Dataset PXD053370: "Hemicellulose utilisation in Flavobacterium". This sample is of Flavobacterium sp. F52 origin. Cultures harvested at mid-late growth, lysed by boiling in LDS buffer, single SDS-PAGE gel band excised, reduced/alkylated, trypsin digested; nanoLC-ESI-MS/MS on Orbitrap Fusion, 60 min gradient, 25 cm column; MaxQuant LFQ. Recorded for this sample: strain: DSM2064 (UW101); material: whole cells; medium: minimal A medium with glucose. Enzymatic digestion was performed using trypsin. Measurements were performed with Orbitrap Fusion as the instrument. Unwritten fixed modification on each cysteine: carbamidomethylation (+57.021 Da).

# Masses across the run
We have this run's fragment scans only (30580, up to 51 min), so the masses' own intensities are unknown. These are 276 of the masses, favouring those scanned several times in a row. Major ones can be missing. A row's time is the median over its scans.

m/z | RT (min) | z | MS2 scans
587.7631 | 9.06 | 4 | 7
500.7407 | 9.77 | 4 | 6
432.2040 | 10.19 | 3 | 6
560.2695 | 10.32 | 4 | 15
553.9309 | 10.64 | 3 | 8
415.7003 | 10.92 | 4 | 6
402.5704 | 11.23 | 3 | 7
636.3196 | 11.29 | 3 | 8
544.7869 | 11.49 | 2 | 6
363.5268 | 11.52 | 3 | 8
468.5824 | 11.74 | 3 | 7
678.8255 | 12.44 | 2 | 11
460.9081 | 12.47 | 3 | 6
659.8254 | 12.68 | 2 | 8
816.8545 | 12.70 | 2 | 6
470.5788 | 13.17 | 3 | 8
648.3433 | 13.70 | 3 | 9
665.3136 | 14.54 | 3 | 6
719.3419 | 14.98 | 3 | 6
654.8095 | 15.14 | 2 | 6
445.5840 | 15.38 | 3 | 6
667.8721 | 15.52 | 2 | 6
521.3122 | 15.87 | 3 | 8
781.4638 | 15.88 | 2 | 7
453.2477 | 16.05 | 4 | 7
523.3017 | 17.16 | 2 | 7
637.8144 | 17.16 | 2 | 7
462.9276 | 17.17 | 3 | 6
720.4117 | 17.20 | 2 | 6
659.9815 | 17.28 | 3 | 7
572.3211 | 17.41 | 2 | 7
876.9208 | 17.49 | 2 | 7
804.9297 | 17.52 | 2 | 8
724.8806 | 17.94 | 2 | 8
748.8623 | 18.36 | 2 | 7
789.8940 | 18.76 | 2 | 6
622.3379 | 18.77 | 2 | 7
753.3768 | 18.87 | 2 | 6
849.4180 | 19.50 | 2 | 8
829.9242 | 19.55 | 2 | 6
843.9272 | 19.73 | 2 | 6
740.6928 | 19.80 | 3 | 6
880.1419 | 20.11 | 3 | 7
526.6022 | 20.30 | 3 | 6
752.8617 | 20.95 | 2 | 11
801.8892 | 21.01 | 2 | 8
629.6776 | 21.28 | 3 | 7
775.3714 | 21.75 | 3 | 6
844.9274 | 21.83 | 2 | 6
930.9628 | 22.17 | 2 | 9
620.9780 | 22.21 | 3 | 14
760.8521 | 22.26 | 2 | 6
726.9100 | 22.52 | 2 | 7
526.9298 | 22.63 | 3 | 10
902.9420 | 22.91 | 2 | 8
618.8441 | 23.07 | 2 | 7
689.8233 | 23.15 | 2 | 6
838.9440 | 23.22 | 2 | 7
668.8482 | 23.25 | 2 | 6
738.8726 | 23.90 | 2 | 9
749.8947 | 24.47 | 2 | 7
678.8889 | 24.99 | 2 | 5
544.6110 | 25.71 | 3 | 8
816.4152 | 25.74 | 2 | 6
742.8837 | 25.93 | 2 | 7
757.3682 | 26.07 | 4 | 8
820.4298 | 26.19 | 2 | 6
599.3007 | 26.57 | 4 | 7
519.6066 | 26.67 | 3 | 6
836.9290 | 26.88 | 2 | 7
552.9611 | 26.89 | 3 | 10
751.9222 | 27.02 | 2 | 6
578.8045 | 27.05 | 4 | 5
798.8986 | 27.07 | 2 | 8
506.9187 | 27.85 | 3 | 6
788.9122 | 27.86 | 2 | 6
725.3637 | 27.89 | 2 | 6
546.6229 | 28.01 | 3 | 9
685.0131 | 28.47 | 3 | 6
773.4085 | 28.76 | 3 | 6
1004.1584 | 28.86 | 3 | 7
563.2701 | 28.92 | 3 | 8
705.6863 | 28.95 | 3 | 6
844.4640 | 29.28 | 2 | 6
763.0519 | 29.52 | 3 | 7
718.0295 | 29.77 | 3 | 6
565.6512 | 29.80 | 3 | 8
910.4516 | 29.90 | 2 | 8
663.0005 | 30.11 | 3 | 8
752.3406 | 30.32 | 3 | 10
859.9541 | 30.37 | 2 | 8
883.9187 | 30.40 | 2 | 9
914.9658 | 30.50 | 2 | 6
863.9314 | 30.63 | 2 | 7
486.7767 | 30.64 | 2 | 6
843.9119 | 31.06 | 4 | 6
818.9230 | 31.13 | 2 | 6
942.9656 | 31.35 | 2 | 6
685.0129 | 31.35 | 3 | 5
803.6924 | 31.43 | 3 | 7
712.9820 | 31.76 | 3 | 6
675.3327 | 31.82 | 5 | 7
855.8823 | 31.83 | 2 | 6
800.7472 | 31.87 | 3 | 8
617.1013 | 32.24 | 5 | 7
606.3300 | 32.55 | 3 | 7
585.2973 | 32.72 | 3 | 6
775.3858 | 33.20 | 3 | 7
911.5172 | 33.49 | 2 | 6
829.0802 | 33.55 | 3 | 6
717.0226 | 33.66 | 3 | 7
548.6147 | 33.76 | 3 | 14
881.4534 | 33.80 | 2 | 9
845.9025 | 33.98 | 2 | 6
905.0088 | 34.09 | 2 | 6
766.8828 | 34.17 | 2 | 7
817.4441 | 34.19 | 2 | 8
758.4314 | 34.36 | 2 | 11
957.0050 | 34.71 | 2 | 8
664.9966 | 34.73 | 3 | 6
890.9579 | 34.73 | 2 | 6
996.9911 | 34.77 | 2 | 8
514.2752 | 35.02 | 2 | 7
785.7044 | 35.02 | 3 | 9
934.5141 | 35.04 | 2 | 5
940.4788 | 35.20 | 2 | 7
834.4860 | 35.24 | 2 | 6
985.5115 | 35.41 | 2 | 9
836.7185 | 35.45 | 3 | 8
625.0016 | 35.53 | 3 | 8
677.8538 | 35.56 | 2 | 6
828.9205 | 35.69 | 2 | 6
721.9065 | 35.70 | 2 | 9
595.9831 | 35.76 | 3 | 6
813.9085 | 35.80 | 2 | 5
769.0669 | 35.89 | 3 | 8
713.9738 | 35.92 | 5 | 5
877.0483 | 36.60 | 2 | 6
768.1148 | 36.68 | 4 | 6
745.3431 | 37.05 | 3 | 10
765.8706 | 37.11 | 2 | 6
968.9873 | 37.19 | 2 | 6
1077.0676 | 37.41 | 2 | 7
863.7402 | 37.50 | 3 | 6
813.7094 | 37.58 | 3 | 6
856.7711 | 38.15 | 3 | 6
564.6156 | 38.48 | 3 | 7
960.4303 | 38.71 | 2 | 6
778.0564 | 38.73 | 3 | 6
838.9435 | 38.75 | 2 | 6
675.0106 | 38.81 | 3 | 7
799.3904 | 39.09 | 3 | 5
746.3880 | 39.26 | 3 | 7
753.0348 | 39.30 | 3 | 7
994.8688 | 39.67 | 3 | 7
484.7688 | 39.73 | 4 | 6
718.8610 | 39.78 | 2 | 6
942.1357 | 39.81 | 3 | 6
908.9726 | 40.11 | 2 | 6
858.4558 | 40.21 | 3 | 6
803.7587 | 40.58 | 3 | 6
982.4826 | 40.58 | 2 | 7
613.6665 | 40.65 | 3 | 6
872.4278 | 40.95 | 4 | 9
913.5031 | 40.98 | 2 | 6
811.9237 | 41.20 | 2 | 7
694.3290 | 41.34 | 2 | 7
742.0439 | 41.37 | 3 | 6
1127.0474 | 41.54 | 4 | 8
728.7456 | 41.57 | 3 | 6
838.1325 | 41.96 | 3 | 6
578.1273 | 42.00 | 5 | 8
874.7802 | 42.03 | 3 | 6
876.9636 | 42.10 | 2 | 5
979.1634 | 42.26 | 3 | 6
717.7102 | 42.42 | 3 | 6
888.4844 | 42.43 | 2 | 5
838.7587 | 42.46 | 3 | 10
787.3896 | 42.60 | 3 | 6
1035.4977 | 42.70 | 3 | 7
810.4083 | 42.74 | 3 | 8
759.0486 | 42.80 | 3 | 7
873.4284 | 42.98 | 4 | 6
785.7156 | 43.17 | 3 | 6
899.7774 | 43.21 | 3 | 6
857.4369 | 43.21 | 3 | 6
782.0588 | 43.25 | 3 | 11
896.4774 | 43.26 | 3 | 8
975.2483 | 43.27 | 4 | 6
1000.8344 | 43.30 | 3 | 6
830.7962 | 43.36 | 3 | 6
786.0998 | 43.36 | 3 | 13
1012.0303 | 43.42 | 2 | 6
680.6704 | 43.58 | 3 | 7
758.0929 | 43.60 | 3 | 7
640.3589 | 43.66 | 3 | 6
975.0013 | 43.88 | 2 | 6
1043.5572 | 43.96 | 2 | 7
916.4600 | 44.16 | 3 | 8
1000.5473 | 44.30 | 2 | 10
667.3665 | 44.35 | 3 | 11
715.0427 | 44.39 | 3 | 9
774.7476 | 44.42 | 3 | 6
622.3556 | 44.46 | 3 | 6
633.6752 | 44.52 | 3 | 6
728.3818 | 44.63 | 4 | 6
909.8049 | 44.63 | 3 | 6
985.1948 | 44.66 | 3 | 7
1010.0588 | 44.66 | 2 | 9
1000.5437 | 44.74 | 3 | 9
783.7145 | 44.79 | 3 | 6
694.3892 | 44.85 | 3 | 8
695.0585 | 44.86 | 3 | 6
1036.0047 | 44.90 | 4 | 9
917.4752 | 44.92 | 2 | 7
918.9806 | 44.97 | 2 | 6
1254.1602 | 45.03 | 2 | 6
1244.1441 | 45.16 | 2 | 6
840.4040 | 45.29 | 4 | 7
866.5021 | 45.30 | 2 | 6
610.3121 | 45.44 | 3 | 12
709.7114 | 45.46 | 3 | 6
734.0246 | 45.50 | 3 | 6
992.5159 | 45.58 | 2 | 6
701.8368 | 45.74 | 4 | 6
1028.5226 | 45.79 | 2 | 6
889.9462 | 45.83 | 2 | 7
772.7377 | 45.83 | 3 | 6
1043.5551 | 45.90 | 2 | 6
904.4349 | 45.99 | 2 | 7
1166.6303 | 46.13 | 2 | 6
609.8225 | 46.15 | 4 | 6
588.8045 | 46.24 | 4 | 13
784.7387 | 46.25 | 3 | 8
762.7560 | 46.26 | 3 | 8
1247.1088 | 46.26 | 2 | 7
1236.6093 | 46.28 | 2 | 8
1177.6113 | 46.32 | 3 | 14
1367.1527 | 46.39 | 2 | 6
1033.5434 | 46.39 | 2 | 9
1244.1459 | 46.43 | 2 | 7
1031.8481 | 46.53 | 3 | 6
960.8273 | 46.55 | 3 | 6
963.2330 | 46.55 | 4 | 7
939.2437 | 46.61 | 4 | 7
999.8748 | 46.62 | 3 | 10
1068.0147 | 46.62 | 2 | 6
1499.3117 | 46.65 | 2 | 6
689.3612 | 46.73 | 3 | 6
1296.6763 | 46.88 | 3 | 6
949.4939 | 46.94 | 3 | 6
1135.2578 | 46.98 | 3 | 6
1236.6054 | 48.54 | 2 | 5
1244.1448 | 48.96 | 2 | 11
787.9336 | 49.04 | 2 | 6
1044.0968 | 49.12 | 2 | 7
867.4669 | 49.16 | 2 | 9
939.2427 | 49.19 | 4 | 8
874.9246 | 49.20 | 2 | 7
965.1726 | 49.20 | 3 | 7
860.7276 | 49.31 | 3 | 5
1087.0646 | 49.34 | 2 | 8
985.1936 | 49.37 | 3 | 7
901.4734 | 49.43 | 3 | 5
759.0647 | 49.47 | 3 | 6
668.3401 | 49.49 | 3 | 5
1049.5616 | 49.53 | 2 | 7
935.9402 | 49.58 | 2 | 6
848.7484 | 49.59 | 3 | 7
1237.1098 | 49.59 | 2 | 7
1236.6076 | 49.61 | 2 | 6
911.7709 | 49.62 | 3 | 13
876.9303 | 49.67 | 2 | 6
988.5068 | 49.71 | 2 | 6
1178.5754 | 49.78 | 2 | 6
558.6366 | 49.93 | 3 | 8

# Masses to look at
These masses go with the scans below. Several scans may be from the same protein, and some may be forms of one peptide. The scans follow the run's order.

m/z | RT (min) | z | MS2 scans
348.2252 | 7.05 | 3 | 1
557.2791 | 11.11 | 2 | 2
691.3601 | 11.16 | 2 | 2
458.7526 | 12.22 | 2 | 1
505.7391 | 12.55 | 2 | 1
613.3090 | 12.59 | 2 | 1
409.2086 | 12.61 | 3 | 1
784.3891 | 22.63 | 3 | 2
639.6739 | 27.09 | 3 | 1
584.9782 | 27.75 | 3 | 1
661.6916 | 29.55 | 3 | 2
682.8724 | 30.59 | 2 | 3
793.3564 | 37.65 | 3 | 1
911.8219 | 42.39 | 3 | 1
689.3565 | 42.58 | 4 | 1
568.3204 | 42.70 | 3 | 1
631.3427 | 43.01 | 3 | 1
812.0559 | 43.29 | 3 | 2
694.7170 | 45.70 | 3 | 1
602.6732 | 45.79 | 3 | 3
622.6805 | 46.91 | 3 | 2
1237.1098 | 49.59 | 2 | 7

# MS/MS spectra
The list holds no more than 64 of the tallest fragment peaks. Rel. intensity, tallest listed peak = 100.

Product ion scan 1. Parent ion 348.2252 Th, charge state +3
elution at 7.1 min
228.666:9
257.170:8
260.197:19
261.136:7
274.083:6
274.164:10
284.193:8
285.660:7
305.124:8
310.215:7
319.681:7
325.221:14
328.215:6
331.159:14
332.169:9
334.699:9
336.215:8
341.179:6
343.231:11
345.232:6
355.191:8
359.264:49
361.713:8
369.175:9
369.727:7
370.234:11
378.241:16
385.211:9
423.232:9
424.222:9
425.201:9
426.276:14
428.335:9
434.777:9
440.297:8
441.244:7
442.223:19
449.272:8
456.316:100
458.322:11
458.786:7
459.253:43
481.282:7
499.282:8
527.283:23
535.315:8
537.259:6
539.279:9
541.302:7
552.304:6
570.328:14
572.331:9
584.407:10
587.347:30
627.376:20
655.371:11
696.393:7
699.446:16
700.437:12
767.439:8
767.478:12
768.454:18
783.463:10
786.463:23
Best match: KKSDKPVLK - 99%
Source protein: Large ribosomal subunit protein uL10 (rplJ, A0A1G5K907, Flavobacterium anhuiense)
Fragment matches: 228.666 y4++; 260.197 y2; 284.193 y5-NH3++; 285.660 b5-NH3++; 325.221 internal KPV; 331.159 internal KSD; 341.179 internal DKP; 359.264 y3; 441.244 b4-H2O; 442.223 b4-NH3; 449.272 y8-NH3++; 456.316 y4; 459.253 b4; 570.328 b5-NH3; 584.407 y5; 587.347 b5; 699.446 y6; 768.454 y7-H2O; 783.463 b7; 786.463 y7

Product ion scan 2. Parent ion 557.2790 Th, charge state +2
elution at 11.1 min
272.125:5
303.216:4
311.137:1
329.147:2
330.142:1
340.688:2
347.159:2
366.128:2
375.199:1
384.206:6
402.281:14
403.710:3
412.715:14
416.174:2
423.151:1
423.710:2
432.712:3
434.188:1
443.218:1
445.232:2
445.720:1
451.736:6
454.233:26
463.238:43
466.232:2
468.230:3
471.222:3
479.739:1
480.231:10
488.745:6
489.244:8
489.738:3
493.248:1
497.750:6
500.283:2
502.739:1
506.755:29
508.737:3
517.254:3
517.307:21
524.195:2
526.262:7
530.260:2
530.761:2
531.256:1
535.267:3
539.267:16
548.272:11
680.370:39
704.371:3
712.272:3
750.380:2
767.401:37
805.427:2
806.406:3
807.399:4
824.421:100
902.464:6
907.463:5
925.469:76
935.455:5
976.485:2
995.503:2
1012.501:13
Best match: TSTGSYDVKR - 99%
Fragment matches: 272.125 b3-H2O; 303.216 y2; 329.147 b4-H2O; 340.688 y5++; 347.159 b4; 366.128 internal SYD; 375.199 y6-H2O++; 384.206 y6++; 402.281 y3; 403.710 y7-H2O++; 412.715 y7++; 416.174 b5-H2O; 423.151 internal GSYD; 434.188 b5; 454.233 y8-H2O++; 463.238 y8++; 497.750 y9-H2O++; 500.283 y4-NH3; 506.755 y9++; 517.307 y4; 548.272 p-H2O++; 680.370 y5; 712.272 b7; 750.380 y6-NH3; 767.401 y6; 806.406 y7-H2O; 807.399 y7-NH3; 824.421 y7; 907.463 y8-H2O; 925.469 y8; 1012.501 y9

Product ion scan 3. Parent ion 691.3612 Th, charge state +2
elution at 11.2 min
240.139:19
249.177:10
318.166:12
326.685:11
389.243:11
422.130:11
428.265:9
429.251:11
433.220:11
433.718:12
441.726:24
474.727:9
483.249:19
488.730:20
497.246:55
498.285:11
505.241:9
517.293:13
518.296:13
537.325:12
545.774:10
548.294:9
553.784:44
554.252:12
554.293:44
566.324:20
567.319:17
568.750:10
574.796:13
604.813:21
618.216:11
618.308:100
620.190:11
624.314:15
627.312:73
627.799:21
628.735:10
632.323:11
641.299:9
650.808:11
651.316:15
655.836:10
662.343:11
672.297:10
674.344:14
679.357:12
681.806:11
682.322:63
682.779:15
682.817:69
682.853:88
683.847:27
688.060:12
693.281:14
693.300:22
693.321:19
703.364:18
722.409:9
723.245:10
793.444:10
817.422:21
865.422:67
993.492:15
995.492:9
Best match: RASLHNADQIEK - 99%
Source protein: DNA ligase (ligA, A0AAC9D6B7, Flavobacterium anhuiense)
Fragment matches: 389.243 y3; 428.265 b4; 433.220 b8++; 433.718 b8++ isotope; 488.730 b9-NH3++; 497.246 b9++; 517.293 y4; 548.294 b5-NH3; 553.784 b10++; 618.308 b11++; 632.323 y5; 662.343 b6-NH3; 679.357 b6; 682.853 p-NH3++; 703.364 y6; 865.422 b8; 993.492 b9

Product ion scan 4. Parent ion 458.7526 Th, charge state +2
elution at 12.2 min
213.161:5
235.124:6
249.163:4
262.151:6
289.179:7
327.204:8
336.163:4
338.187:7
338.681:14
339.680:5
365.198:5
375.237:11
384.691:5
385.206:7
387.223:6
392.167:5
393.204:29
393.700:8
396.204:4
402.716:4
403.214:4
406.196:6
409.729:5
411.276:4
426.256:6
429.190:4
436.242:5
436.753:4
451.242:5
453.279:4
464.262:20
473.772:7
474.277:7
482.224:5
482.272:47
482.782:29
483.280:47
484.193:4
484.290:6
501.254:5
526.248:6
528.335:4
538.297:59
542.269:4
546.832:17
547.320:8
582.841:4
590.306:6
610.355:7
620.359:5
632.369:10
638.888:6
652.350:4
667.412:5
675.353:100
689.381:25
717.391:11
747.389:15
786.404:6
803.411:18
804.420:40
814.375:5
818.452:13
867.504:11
Best match: IQHYISR - 98%
Source protein: DNA ligase (ligA, A0AAC9D6B7, Flavobacterium anhuiense)
Fragment matches: 262.151 y2; 338.187 y5++; 375.237 y3; 393.204 y6-H2O++; 393.700 y6-NH3++; 429.190 internal QHY; 538.297 y4; 542.269 b4; 675.353 y5; 803.411 y6

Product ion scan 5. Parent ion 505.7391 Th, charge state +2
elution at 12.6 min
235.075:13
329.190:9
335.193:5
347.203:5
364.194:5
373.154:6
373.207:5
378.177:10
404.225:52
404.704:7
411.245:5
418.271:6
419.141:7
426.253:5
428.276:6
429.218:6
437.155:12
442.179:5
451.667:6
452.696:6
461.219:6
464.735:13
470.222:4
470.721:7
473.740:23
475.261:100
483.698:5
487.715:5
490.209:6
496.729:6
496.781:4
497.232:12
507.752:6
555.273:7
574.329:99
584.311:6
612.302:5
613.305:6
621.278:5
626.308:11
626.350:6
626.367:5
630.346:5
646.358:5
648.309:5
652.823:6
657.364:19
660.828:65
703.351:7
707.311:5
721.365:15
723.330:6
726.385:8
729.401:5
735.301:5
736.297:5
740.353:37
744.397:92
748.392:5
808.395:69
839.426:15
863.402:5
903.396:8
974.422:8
Best match: AMSM(+15.99)VAGTAR - 99%
Source protein: Large ribosomal subunit protein uL11 (rplK, A0AAC9GGT5, Flavobacterium anhuiense)
Fragment matches: 235.075 internal SM(+15.99); 329.190 y3-H2O; 347.203 y3; 373.154 b4-CH4SO; 404.225 y4; 404.704 y8++; 419.141 b4-H2O; 437.155 b4; 461.219 y9-H2O++; 470.222 y9++; 473.740 p-CH4SO++; 475.261 y5; 497.232 p-NH3++; 574.329 y6; 657.364 y7-CH4SO; 703.351 y7-H2O; 721.365 y7; 744.397 y8-CH4SO; 808.395 y8
Probable second peptide in the scan: TAVNAGYTSK (2+), giving 335.193 y3; 555.273 y5; 740.353 y7; 839.426 y8

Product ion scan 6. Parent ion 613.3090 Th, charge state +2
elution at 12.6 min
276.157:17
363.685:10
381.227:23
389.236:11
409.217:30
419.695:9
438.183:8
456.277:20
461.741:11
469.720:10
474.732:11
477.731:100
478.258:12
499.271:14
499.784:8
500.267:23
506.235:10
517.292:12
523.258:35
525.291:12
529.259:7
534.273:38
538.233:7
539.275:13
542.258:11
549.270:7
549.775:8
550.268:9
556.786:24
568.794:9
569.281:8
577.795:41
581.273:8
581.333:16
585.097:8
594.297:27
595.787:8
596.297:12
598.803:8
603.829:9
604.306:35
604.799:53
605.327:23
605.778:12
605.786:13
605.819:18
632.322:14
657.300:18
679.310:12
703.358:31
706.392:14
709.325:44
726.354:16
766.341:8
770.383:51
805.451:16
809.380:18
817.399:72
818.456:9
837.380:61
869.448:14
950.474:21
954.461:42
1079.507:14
Compared with scan 3, this peptide measures about 156.10 Da lighter. The peaks in common include that scan's y3, y4, y5 and y6. Moved by the same mass: that scan's b6 to 523.258 (b5 here), b8 to 709.325 (b7 here), b9 to 837.380 (b8 here).
Best match: ASLHNADQIEK - 99%
Source protein: DNA ligase (ligA, A0AAC9D6B7, Flavobacterium anhuiense)
Fragment matches: 276.157 y2; 389.236 y3; 409.217 b4; 477.731 y8++; 500.267 y4-NH3; 506.235 b5-NH3; 517.292 y4; 523.258 b5; 534.273 y9++; 569.281 y10-NH3++; 577.795 y10++; 594.297 b6; 604.306 p-H2O++; 604.799 p-NH3++; 632.322 y5; 703.358 y6; 709.325 b7; 809.380 a8; 817.399 y7; 837.380 b8; 950.474 b9; 954.461 y8; 1079.507 b10

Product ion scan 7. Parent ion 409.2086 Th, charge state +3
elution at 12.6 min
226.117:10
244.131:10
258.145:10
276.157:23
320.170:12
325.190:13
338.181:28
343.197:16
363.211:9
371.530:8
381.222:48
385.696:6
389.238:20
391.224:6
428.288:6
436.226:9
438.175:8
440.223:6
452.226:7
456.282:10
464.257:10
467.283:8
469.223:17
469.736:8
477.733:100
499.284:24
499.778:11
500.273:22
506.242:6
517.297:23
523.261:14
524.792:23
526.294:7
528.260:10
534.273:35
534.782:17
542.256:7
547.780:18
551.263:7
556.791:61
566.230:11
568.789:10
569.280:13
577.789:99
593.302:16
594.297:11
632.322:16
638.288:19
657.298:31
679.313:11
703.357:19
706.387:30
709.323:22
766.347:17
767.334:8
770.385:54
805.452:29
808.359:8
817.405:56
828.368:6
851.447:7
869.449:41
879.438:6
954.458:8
Same neutral mass as scan 6, in a different charge state and at about the same time. Shared peaks include scan 6's y4, y5, y6, y7, y8, y8++, y9++ and y10++.
Best match: ASLHNADQIEK - 99%
Source protein: DNA ligase (ligA, A0AAC9D6B7, Flavobacterium anhuiense)
Fragment matches: 258.145 y2-H2O; 276.157 y2; 320.170 internal SLH-H2O; 338.181 internal SLH; 389.238 y3; 436.226 internal LHNA; 438.175 internal HNAD; 452.226 internal SLHN; 469.223 y8-NH3++; 477.733 y8++; 499.284 y4-H2O; 500.273 y4-NH3; 517.297 y4; 523.261 b5; 534.273 y9++; 568.789 y10-H2O++; 569.280 y10-NH3++; 577.789 y10++; 594.297 b6; 632.322 y5; 703.357 y6; 709.323 b7; 817.405 y7; 954.458 y8
Probable second peptide in the scan: IDKVIEM(+15.99)PHK (3+), giving 381.222 y3; 456.282 b4; 528.260 y4; 657.298 y5; 770.385 y6; 869.449 y7

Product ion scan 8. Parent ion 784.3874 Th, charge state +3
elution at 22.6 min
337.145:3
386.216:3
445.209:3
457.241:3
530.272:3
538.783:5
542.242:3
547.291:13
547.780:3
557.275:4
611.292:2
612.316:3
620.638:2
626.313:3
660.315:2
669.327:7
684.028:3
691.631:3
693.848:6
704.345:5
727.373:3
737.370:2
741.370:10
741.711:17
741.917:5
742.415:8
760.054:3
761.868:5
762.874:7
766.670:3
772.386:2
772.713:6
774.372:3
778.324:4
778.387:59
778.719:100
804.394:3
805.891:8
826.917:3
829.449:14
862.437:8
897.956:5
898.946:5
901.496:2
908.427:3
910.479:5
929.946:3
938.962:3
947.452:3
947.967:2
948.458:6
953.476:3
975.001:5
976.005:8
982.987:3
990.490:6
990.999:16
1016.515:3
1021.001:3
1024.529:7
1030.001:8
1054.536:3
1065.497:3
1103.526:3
Best match: ENKGQAISHKEDNATLSAYFK - 99%
Source protein: Uncharacterized protein (NU08_3981, A0A444VUC4, Flavobacterium anhuiense)
Fragment matches: 457.241 y3; 538.783 b10-NH3++; 547.291 b10++; 557.275 b5; 660.315 b12-H2O++; 669.327 b12++; 693.848 y12++; 761.868 b14++; 778.387 p-H2O+++; 778.719 p-NH3+++; 805.891 y14++; 829.449 y7; 862.437 y15++; 897.956 y16++; 938.962 b18-H2O++; 947.967 b18++; 948.458 b9-NH3; 953.476 y17-NH3++; 990.490 y18++; 1021.001 b19-NH3++; 1054.536 y19++

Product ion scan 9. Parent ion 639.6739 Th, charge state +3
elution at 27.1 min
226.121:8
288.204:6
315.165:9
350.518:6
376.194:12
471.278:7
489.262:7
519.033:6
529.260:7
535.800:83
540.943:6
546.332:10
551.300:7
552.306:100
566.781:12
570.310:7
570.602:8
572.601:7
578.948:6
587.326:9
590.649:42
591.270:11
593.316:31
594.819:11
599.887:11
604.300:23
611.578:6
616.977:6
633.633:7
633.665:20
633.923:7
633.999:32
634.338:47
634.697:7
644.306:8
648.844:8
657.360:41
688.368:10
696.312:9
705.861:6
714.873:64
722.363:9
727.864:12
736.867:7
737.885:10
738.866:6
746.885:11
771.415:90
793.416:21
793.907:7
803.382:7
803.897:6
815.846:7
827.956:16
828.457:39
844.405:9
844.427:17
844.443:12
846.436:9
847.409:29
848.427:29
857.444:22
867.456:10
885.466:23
Best match: FDILDKN(+0.98)ERPAATLQGK - 99%
Fragment matches: 315.165 y3-NH3; 376.194 b3; 471.278 y9++; 489.262 b4; 535.800 y10++; 546.332 y5; 552.306 y15+++; 566.781 b9++; 590.649 y16+++; 593.316 y11++; 604.300 b5; 633.665 p-H2O+++; 633.999 p-NH3+++; 634.338 p-NH3+++ isotope; 648.844 y12-NH3++; 657.360 y12++; 705.861 y13-H2O++; 714.873 y13++; 727.864 b13-H2O++; 736.867 b13++; 771.415 y14++; 793.416 b14++; 827.956 y15++; 847.409 b7; 848.427 b15-H2O++; 857.444 b15++; 885.466 y16++

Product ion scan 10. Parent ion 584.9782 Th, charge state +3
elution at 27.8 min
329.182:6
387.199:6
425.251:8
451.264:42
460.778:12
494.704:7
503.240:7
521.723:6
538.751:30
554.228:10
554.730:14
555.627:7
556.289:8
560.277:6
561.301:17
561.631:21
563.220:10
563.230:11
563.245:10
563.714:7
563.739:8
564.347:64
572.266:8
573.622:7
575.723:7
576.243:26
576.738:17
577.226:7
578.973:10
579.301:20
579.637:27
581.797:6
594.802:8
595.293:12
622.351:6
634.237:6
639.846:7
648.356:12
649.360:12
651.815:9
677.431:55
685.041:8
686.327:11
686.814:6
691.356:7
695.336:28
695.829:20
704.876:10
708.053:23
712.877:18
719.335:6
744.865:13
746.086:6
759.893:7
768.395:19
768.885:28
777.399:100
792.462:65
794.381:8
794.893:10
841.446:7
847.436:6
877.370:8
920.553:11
Best match: AKEENFNKDILYLR - 99%
Source protein: Uncharacterized protein (BB050_04326, A0AAC9D6G2, Flavobacterium anhuiense)
Fragment matches: 329.182 b3; 451.264 y3; 460.778 y7++; 538.751 b9++; 561.301 y13+++; 561.631 y13+++ isotope; 564.347 y4; 572.266 b5; 578.973 p-H2O+++; 579.301 p-NH3+++; 579.637 p-NH3+++ isotope; 595.293 b10++; 639.846 y10-NH3++; 648.356 y10++; 677.431 y5; 712.877 y11++; 719.335 b6; 768.395 y12-H2O++; 768.885 y12-NH3++; 777.399 y12++; 792.462 y6; 841.446 y13++; 920.553 y7

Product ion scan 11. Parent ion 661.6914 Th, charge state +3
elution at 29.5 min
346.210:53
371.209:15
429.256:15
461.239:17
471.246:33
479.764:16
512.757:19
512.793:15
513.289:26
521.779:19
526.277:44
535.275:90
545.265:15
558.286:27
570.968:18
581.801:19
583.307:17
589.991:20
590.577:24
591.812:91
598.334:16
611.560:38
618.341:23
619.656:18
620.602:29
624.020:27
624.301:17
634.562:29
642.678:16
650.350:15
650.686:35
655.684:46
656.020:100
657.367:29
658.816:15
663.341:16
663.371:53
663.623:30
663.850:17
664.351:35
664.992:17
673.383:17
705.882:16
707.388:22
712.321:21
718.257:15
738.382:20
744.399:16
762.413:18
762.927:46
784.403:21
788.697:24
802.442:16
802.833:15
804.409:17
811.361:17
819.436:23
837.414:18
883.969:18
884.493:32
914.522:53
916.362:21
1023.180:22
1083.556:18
Best match: NTDKVVFHQIQVLDAGAK - 99%
Source protein: 23S rRNA (Uracil-C(5))-methyltransferase RlmCD (rlmCD, A0AAC9GGC5, Flavobacterium anhuiense)
Fragment matches: 346.210 y4; 461.239 y5; 471.246 b8++; 512.793 y10-H2O++; 513.289 y10-NH3++; 526.277 b9-H2O++; 535.275 b9++; 558.286 b5; 583.307 b10-NH3++; 591.812 b10++; 655.684 p-H2O+++; 656.020 p-NH3+++; 657.367 b6; 663.850 y12++; 673.383 y7; 762.927 y14++; 819.436 b14++; 884.493 y16++; 914.522 y9

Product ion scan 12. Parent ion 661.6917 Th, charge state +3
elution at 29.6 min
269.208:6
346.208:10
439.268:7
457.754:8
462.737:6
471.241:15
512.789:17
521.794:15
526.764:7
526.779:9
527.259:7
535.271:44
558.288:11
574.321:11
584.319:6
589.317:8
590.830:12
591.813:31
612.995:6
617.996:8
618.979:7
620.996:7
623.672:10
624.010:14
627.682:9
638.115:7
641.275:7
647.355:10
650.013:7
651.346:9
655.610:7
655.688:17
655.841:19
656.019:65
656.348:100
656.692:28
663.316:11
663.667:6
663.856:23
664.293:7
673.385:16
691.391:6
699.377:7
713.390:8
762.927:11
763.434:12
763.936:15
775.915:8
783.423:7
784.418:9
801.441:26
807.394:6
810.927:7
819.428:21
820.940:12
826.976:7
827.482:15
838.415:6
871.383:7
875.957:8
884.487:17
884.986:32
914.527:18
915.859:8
The same precursor as scan 11 and at about the same time. Shared peaks include that scan's b10++, b14++, y4, y7, y9, y12++, y14++ and y16++.
Best match: NTDKVVFHQIQVLDAGAK - 99%
Source protein: 23S rRNA (Uracil-C(5))-methyltransferase RlmCD (rlmCD, A0AAC9GGC5, Flavobacterium anhuiense)
Fragment matches: 346.208 y4; 462.737 b8-NH3++; 471.241 b8++; 512.789 y10-H2O++; 521.794 y10++; 526.764 b9-NH3++; 535.271 b9++; 558.288 b5; 574.321 y6; 591.813 b10++; 623.672 y17+++; 624.010 y17+++ isotope; 655.688 p-H2O+++; 655.841 b11++; 656.019 p-NH3+++; 656.348 y7-NH3; 663.856 y12++; 673.385 y7; 713.390 y13++; 762.927 y14++; 763.434 y14++ isotope; 763.936 y14++ 2nd isotope; 783.423 y8-H2O; 784.418 y8-NH3; 801.441 y8; 810.927 b14-NH3++; 819.428 b14++; 826.976 y15++; 884.487 y16++; 884.986 y16++ isotope; 914.527 y9

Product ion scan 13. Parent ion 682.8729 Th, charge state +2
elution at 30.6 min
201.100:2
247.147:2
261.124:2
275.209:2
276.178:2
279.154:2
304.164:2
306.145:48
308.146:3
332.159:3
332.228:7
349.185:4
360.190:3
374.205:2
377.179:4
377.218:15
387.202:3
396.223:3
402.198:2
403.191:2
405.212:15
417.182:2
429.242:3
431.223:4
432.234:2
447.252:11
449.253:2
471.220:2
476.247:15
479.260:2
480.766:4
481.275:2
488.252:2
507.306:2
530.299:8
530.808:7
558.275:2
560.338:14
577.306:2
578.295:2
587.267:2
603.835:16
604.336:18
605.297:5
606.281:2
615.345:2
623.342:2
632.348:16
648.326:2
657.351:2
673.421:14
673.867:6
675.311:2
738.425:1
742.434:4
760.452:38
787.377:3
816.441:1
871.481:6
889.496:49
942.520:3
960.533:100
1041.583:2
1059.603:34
Best match: TGFVAESLLDGKK - 70%; or TGFVAESLIDGKK - 30%
Mass alone cannot separate the I and L versions.
Source protein: Uncharacterized protein (NU08_3981, A0A444VUC4, Flavobacterium anhuiense)
Fragment matches for the leading candidate: 275.209 y2; 304.164 internal GFV; 306.145 b3; 332.228 y3; 377.218 a4; 387.202 b4-H2O; 405.212 b4; 429.242 y4-H2O; 447.252 y4; 476.247 b5; 480.766 y9++; 530.299 y10++; 560.338 y5; 603.835 y11++; 604.336 y11++ isotope; 605.297 b6; 623.342 y12-H2O++; 632.348 y12++; 673.421 y6; 673.867 p-H2O++; 742.434 y7-H2O; 760.452 y7; 871.481 y8-H2O; 889.496 y8; 942.520 y9-H2O; 960.533 y9; 1041.583 y10-H2O; 1059.603 y10

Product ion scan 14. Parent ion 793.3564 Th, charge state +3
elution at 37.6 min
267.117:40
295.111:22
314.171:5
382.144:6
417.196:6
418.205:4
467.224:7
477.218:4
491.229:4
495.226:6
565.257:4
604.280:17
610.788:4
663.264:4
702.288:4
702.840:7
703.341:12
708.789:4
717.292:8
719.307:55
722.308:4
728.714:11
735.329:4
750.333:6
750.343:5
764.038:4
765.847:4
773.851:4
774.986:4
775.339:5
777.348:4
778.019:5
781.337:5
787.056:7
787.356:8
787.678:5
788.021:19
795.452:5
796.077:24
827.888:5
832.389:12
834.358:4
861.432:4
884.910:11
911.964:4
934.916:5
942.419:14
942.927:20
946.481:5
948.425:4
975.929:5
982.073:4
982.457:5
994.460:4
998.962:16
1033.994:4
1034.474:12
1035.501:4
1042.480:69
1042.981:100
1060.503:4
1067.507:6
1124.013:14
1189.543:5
Best match: MYSLDNSYSKEDLLDWENR - 50%; or MYSLDNSYSKEDLIDWENR - 50%
Mass alone cannot separate the I and L versions.
Source protein: DNA ligase (ligA, A0AAC9D6B7, Flavobacterium anhuiense)
Fragment matches for the leading candidate: 267.117 a2; 295.111 b2; 382.144 b3; 418.205 y3; 477.218 b4-H2O; 495.226 b4; 604.280 y4; 702.288 y5-NH3; 702.840 y11++; 703.341 y11++ isotope; 708.789 b12-NH3++; 717.292 b12++; 719.307 y5; 773.851 b13++; 787.356 p-H2O+++; 787.678 p-NH3+++; 827.888 y13++; 832.389 y6; 884.910 y14++; 942.419 y15++; 942.927 y15++ isotope; 998.962 y16++; 1042.480 y17++; 1042.981 y17++ isotope; 1060.503 y8; 1124.013 y18++

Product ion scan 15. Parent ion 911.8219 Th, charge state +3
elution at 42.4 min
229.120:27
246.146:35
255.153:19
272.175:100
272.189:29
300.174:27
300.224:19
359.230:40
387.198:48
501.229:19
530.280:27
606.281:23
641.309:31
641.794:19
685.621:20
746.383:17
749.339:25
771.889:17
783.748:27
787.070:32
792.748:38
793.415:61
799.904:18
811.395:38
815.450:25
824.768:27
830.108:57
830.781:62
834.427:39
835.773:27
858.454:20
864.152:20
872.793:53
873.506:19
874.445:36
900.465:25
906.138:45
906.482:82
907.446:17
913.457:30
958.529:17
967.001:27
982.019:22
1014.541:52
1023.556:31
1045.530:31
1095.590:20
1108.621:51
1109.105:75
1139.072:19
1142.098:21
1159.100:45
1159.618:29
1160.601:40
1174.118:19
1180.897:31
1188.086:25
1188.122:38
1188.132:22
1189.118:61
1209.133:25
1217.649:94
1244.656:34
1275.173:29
Best match: WISMGIEAANHAPIQKPFNLGVIQV - 90%
Fragment matches: 229.120 y2-NH3; 246.146 y2; 272.175 a2; 300.174 b2; 359.230 y3; 387.198 b3; 641.309 b12++; 746.383 b14++; 874.445 b16++; 906.138 p-NH3+++; 1014.541 y19-H2O++; 1023.556 y19++; 1108.621 y21++; 1174.118 y22++; 1188.122 b22++; 1209.133 y23-NH3++; 1217.649 y23++; 1244.656 b23++

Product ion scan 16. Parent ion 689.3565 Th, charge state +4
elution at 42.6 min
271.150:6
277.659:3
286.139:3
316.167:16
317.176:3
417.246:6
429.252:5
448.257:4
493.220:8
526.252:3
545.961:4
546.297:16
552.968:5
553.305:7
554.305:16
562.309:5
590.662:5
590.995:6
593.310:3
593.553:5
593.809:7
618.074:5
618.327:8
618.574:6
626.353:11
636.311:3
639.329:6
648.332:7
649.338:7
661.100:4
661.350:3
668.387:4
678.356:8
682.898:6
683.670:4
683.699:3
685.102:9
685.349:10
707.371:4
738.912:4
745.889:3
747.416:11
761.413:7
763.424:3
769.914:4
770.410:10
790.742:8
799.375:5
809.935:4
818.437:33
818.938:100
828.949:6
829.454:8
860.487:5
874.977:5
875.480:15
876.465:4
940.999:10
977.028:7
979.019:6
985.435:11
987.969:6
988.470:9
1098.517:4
Best match: N(+0.98)GLVHNYADLYELKVEDILHLER - 90%
Source protein: DNA ligase (ligA, A0AAC9D6B7, Flavobacterium anhuiense)
Fragment matches: 277.659 y4++; 286.139 b3; 417.246 y3; 448.257 y7++; 493.220 b9++; 552.968 y13+++; 553.305 y9-H2O++; 554.305 y4; 562.309 y9++; 590.662 y14+++; 590.995 y14+++ isotope; 618.074 y20++++; 618.327 y20++++ isotope; 618.574 y20++++ 2nd isotope; 626.353 y10++; 636.311 b6; 682.898 y11++; 685.102 p-NH3++++; 685.349 p-NH3++++ isotope; 738.912 y12-NH3++; 747.416 y12++; 790.742 y19+++; 799.375 b7; 828.949 y13++; 829.454 y13++ isotope; 985.435 b9; 987.969 b17++; 988.470 b17++ isotope; 1098.517 b10

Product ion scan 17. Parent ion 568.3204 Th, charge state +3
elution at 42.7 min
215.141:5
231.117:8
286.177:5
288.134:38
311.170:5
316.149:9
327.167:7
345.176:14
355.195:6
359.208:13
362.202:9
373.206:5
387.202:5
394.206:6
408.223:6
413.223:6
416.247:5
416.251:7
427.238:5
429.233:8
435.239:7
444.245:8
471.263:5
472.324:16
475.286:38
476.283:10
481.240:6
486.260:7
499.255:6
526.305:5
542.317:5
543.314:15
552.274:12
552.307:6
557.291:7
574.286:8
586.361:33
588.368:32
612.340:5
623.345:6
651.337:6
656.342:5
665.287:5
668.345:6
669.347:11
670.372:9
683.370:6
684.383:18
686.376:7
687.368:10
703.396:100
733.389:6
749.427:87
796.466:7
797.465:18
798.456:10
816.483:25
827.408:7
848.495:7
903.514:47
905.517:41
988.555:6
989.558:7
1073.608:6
Best match: TIASAVSGLSLDILQSK - 99%
Fragment matches: 215.141 b2; 286.177 b3; 316.149 internal SLD; 345.176 y3-NH3; 355.195 b4-H2O; 362.202 y3; 373.206 b4; 416.251 a5; 429.233 internal LSLD; 444.245 b5; 475.286 y4; 543.314 b6; 588.368 y5; 612.340 b7-H2O; 669.347 b8-H2O; 686.376 y6-NH3; 687.368 b8; 703.396 y6; 798.456 y7-H2O; 816.483 y7; 903.514 y8; 1073.608 y10

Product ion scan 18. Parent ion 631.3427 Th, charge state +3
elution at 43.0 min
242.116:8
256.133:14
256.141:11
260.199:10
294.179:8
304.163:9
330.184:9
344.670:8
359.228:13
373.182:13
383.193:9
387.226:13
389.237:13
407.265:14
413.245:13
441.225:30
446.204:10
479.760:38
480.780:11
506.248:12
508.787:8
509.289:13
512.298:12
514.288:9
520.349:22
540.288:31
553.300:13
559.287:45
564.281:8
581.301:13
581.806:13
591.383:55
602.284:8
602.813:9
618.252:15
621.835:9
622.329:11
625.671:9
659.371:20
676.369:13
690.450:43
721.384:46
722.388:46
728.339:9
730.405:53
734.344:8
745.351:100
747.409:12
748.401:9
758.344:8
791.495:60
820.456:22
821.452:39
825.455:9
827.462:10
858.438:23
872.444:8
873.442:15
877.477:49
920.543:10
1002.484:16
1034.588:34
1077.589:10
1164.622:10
Best match: KAMDIEGLGGETVALLFK - 99%
Source protein: DNA ligase (ligA, A0AAC9D6B7, Flavobacterium anhuiense)
Fragment matches: 294.179 y2; 344.670 b6++; 373.182 b7++; 407.265 y3; 446.204 b4; 480.780 y9-NH3++; 508.787 y10-H2O++; 509.289 y10-NH3++; 520.349 y4; 559.287 b5; 591.383 y5; 625.671 p-NH3+++; 690.450 y6; 728.339 b7-NH3; 745.351 b7; 791.495 y7; 858.438 b8; 920.543 y8; 1034.588 y10

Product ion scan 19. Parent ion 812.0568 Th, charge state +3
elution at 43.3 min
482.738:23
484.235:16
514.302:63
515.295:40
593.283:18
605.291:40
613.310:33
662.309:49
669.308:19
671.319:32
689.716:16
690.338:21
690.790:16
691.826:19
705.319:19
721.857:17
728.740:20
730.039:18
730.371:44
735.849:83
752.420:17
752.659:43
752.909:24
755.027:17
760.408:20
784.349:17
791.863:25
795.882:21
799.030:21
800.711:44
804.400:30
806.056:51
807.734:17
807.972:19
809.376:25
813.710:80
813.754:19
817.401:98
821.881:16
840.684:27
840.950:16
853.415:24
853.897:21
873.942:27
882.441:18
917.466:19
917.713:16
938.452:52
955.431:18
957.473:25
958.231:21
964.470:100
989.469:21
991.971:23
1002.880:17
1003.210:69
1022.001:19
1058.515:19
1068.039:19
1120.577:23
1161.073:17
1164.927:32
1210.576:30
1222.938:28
Best match: FKGDEINYLENFFSSEPLER - 90%
Fragment matches: 482.738 y8++; 484.235 b8++; 514.302 y4; 605.291 b10++; 662.309 b11++; 669.308 y11-NH3++; 690.338 b6; 730.371 y6; 735.849 b12++; 804.400 b7; 806.056 p-H2O+++; 809.376 b13++; 817.401 y7; 964.470 y8

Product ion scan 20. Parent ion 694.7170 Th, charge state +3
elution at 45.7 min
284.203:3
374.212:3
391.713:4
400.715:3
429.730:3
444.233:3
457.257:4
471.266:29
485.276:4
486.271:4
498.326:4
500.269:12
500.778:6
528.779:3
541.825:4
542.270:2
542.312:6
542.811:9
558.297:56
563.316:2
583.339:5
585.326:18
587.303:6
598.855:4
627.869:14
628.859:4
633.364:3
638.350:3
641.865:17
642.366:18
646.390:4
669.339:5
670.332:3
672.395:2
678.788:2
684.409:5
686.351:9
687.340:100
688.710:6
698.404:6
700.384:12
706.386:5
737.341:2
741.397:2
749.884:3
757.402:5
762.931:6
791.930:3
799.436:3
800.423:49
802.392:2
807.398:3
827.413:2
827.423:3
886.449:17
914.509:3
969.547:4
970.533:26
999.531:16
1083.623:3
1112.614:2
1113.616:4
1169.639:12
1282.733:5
Best match: SKEELIGEIIGLLQ(+0.98)SPAQR - 99%
Source protein: Large ribosomal subunit protein uL10 (rplJ, A0A1G5K907, Flavobacterium anhuiense)
Fragment matches: 374.212 y3; 391.713 y7-H2O++; 400.715 y7++; 457.257 y8++; 471.266 y4; 500.269 b9++; 542.312 y10++; 558.297 y5; 585.326 b11++; 587.303 b5; 598.855 y11++; 641.865 b12++; 642.366 b12++ isotope; 672.395 a6; 687.340 y6; 688.710 p-H2O+++; 698.404 b13++; 700.384 b6; 757.402 b7; 762.931 b14++; 800.423 y7; 886.449 b8; 970.533 y9; 999.531 b9; 1083.623 y10; 1112.614 b10; 1169.639 b11; 1282.733 b12

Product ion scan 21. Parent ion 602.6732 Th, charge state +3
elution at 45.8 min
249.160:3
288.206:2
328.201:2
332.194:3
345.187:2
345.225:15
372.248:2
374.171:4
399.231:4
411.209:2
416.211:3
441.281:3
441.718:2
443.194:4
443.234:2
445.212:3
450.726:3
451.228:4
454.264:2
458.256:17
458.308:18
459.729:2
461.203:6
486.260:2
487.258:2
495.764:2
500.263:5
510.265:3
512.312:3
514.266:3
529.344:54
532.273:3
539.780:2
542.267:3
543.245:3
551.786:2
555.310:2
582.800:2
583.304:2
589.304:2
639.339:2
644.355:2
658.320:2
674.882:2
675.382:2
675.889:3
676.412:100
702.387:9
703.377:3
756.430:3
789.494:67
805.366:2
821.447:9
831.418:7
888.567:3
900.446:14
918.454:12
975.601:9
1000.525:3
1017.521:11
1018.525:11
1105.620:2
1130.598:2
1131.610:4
Best match: SKEIPFESVLFALGIR - 99%
Source protein: DNA ligase (ligA, A0AAC9D6B7, Flavobacterium anhuiense)
Fragment matches: 288.206 y2; 328.201 y3-NH3; 332.194 internal LFA; 345.225 y3; 374.171 internal PFE; 416.211 b7++; 441.281 y4-NH3; 450.726 b8-H2O++; 458.256 b4; 458.308 y4; 459.729 b8++; 461.203 internal PFES; 500.263 b9-H2O++; 512.312 y5-NH3; 529.344 y5; 555.310 b5; 639.339 b11++; 674.882 y12++; 675.382 y12++ isotope; 675.889 y12++ 2nd isotope; 676.412 y6; 702.387 b6; 789.494 y7; 831.418 b7; 888.567 y8; 900.446 b8-H2O; 918.454 b8; 975.601 y9; 1017.521 b9; 1018.525 b9 isotope; 1130.598 b10

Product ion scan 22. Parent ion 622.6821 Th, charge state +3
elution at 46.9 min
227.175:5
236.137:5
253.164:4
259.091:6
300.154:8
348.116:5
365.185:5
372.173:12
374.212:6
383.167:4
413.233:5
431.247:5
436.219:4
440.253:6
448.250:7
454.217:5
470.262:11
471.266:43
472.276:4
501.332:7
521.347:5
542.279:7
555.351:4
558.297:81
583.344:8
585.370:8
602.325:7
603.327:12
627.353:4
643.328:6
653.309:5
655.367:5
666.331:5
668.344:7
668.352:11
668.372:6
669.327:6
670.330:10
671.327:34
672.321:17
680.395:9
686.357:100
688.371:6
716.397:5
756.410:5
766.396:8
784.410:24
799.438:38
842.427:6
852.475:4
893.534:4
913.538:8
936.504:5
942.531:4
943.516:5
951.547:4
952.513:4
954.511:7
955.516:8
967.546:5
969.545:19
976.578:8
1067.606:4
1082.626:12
Relative to scan 20, this peptide measures about 216.10 Da lighter. Recurring here: that scan's y3, y4 and y5.
Best match: EELIGEIIGLLQSPAQR - 99%
Source protein: Large ribosomal subunit protein uL10 (rplJ, A0A1G5K907, Flavobacterium anhuiense)
Fragment matches: 227.175 internal LI; 236.137 y4++; 259.091 b2; 300.154 internal IGE; 372.173 b3; 374.212 y3; 448.250 y8-NH3++; 471.266 y4; 542.279 b5; 558.297 y5; 643.328 a6; 653.309 b6-H2O; 668.344 y6-H2O; 669.327 y6-NH3; 671.327 b6; 686.357 y6; 756.410 a7; 766.396 b7-H2O; 784.410 b7; 799.438 y7; 936.504 b9-H2O; 952.513 y9-NH3; 954.511 b9; 969.545 y9; 1067.606 b10; 1082.626 y10

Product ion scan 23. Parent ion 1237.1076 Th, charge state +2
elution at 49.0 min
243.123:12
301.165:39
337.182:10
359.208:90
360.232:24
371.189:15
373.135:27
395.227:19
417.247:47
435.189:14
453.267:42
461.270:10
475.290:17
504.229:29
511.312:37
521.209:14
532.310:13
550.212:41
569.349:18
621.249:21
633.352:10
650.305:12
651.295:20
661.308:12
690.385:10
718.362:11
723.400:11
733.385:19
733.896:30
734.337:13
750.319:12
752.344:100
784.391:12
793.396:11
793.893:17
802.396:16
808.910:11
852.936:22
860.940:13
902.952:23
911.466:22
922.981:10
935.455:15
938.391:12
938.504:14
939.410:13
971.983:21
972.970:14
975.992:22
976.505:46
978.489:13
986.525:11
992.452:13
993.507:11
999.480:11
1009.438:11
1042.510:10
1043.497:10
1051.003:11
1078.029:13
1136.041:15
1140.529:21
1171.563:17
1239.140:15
Best match: unassigned
Seems to contain ions of: FVITATGGQTDQISTTVTFDADAI (2+), giving 504.229 y5; 532.310 b5; 651.295 y6; 690.385 b7; 752.344 y7; 976.505 b10

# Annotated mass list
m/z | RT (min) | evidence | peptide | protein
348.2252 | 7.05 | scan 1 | KKSDKPVLK | rplJ
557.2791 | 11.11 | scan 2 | TSTGSYDVKR | -
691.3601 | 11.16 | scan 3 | RASLHNADQIEK | ligA
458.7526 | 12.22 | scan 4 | IQHYISR | ligA
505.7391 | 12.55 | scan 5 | AMSM(+15.99)VAGTAR | rplK
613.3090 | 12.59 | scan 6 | ASLHNADQIEK | ligA
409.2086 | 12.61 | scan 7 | ASLHNADQIEK | ligA
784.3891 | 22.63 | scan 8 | ENKGQAISHKEDNATLSAYFK | Uncharacterized protein (A0A444VUC4)
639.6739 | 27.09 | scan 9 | FDILDKN(+0.98)ERPAATLQGK | -
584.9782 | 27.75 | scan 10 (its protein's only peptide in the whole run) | AKEENFNKDILYLR | Uncharacterized protein (A0AAC9D6G2) (rests on one peptide)
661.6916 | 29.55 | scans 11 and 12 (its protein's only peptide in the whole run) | NTDKVVFHQIQVLDAGAK | rlmCD (rests on one peptide)
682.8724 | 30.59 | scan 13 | TGFVAESLLDGKK (I or L uncertain) | Uncharacterized protein (A0A444VUC4)
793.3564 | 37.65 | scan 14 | MYSLDNSYSKEDLLDWENR (I or L uncertain) | ligA
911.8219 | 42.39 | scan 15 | WISMGIEAANHAPIQKPFNLGVIQV | -
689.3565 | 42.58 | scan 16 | N(+0.98)GLVHNYADLYELKVEDILHLER | ligA
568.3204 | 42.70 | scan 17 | TIASAVSGLSLDILQSK | -
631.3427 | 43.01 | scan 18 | KAMDIEGLGGETVALLFK | ligA
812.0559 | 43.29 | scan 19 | FKGDEINYLENFFSSEPLER | -
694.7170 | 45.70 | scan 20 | SKEELIGEIIGLLQ(+0.98)SPAQR | rplJ
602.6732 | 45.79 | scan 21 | SKEIPFESVLFALGIR | ligA
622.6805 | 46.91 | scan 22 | EELIGEIIGLLQSPAQR | rplJ
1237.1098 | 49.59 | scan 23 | not assigned | -

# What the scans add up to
- Scans 1, 20 and 22: 3 peptides of Large ribosomal subunit protein uL10 (rplJ, A0A1G5K907, Flavobacterium anhuiense). These scans cover residues 100-108 and 131-149 of its 166 residues.
- Scans 3, 4, 6, 7, 14, 16, 18 and 21: 7 peptides of DNA ligase (ligA, A0AAC9D6B7, Flavobacterium anhuiense). These scans cover residues 78-96, 350-361, 435-482 and 498-513 of its 667 residues.
- Scans 8 and 13: 2 peptides of Uncharacterized protein (NU08_3981, A0A444VUC4, Flavobacterium anhuiense). These scans cover residues 24-36 and 73-93 of its 161 residues.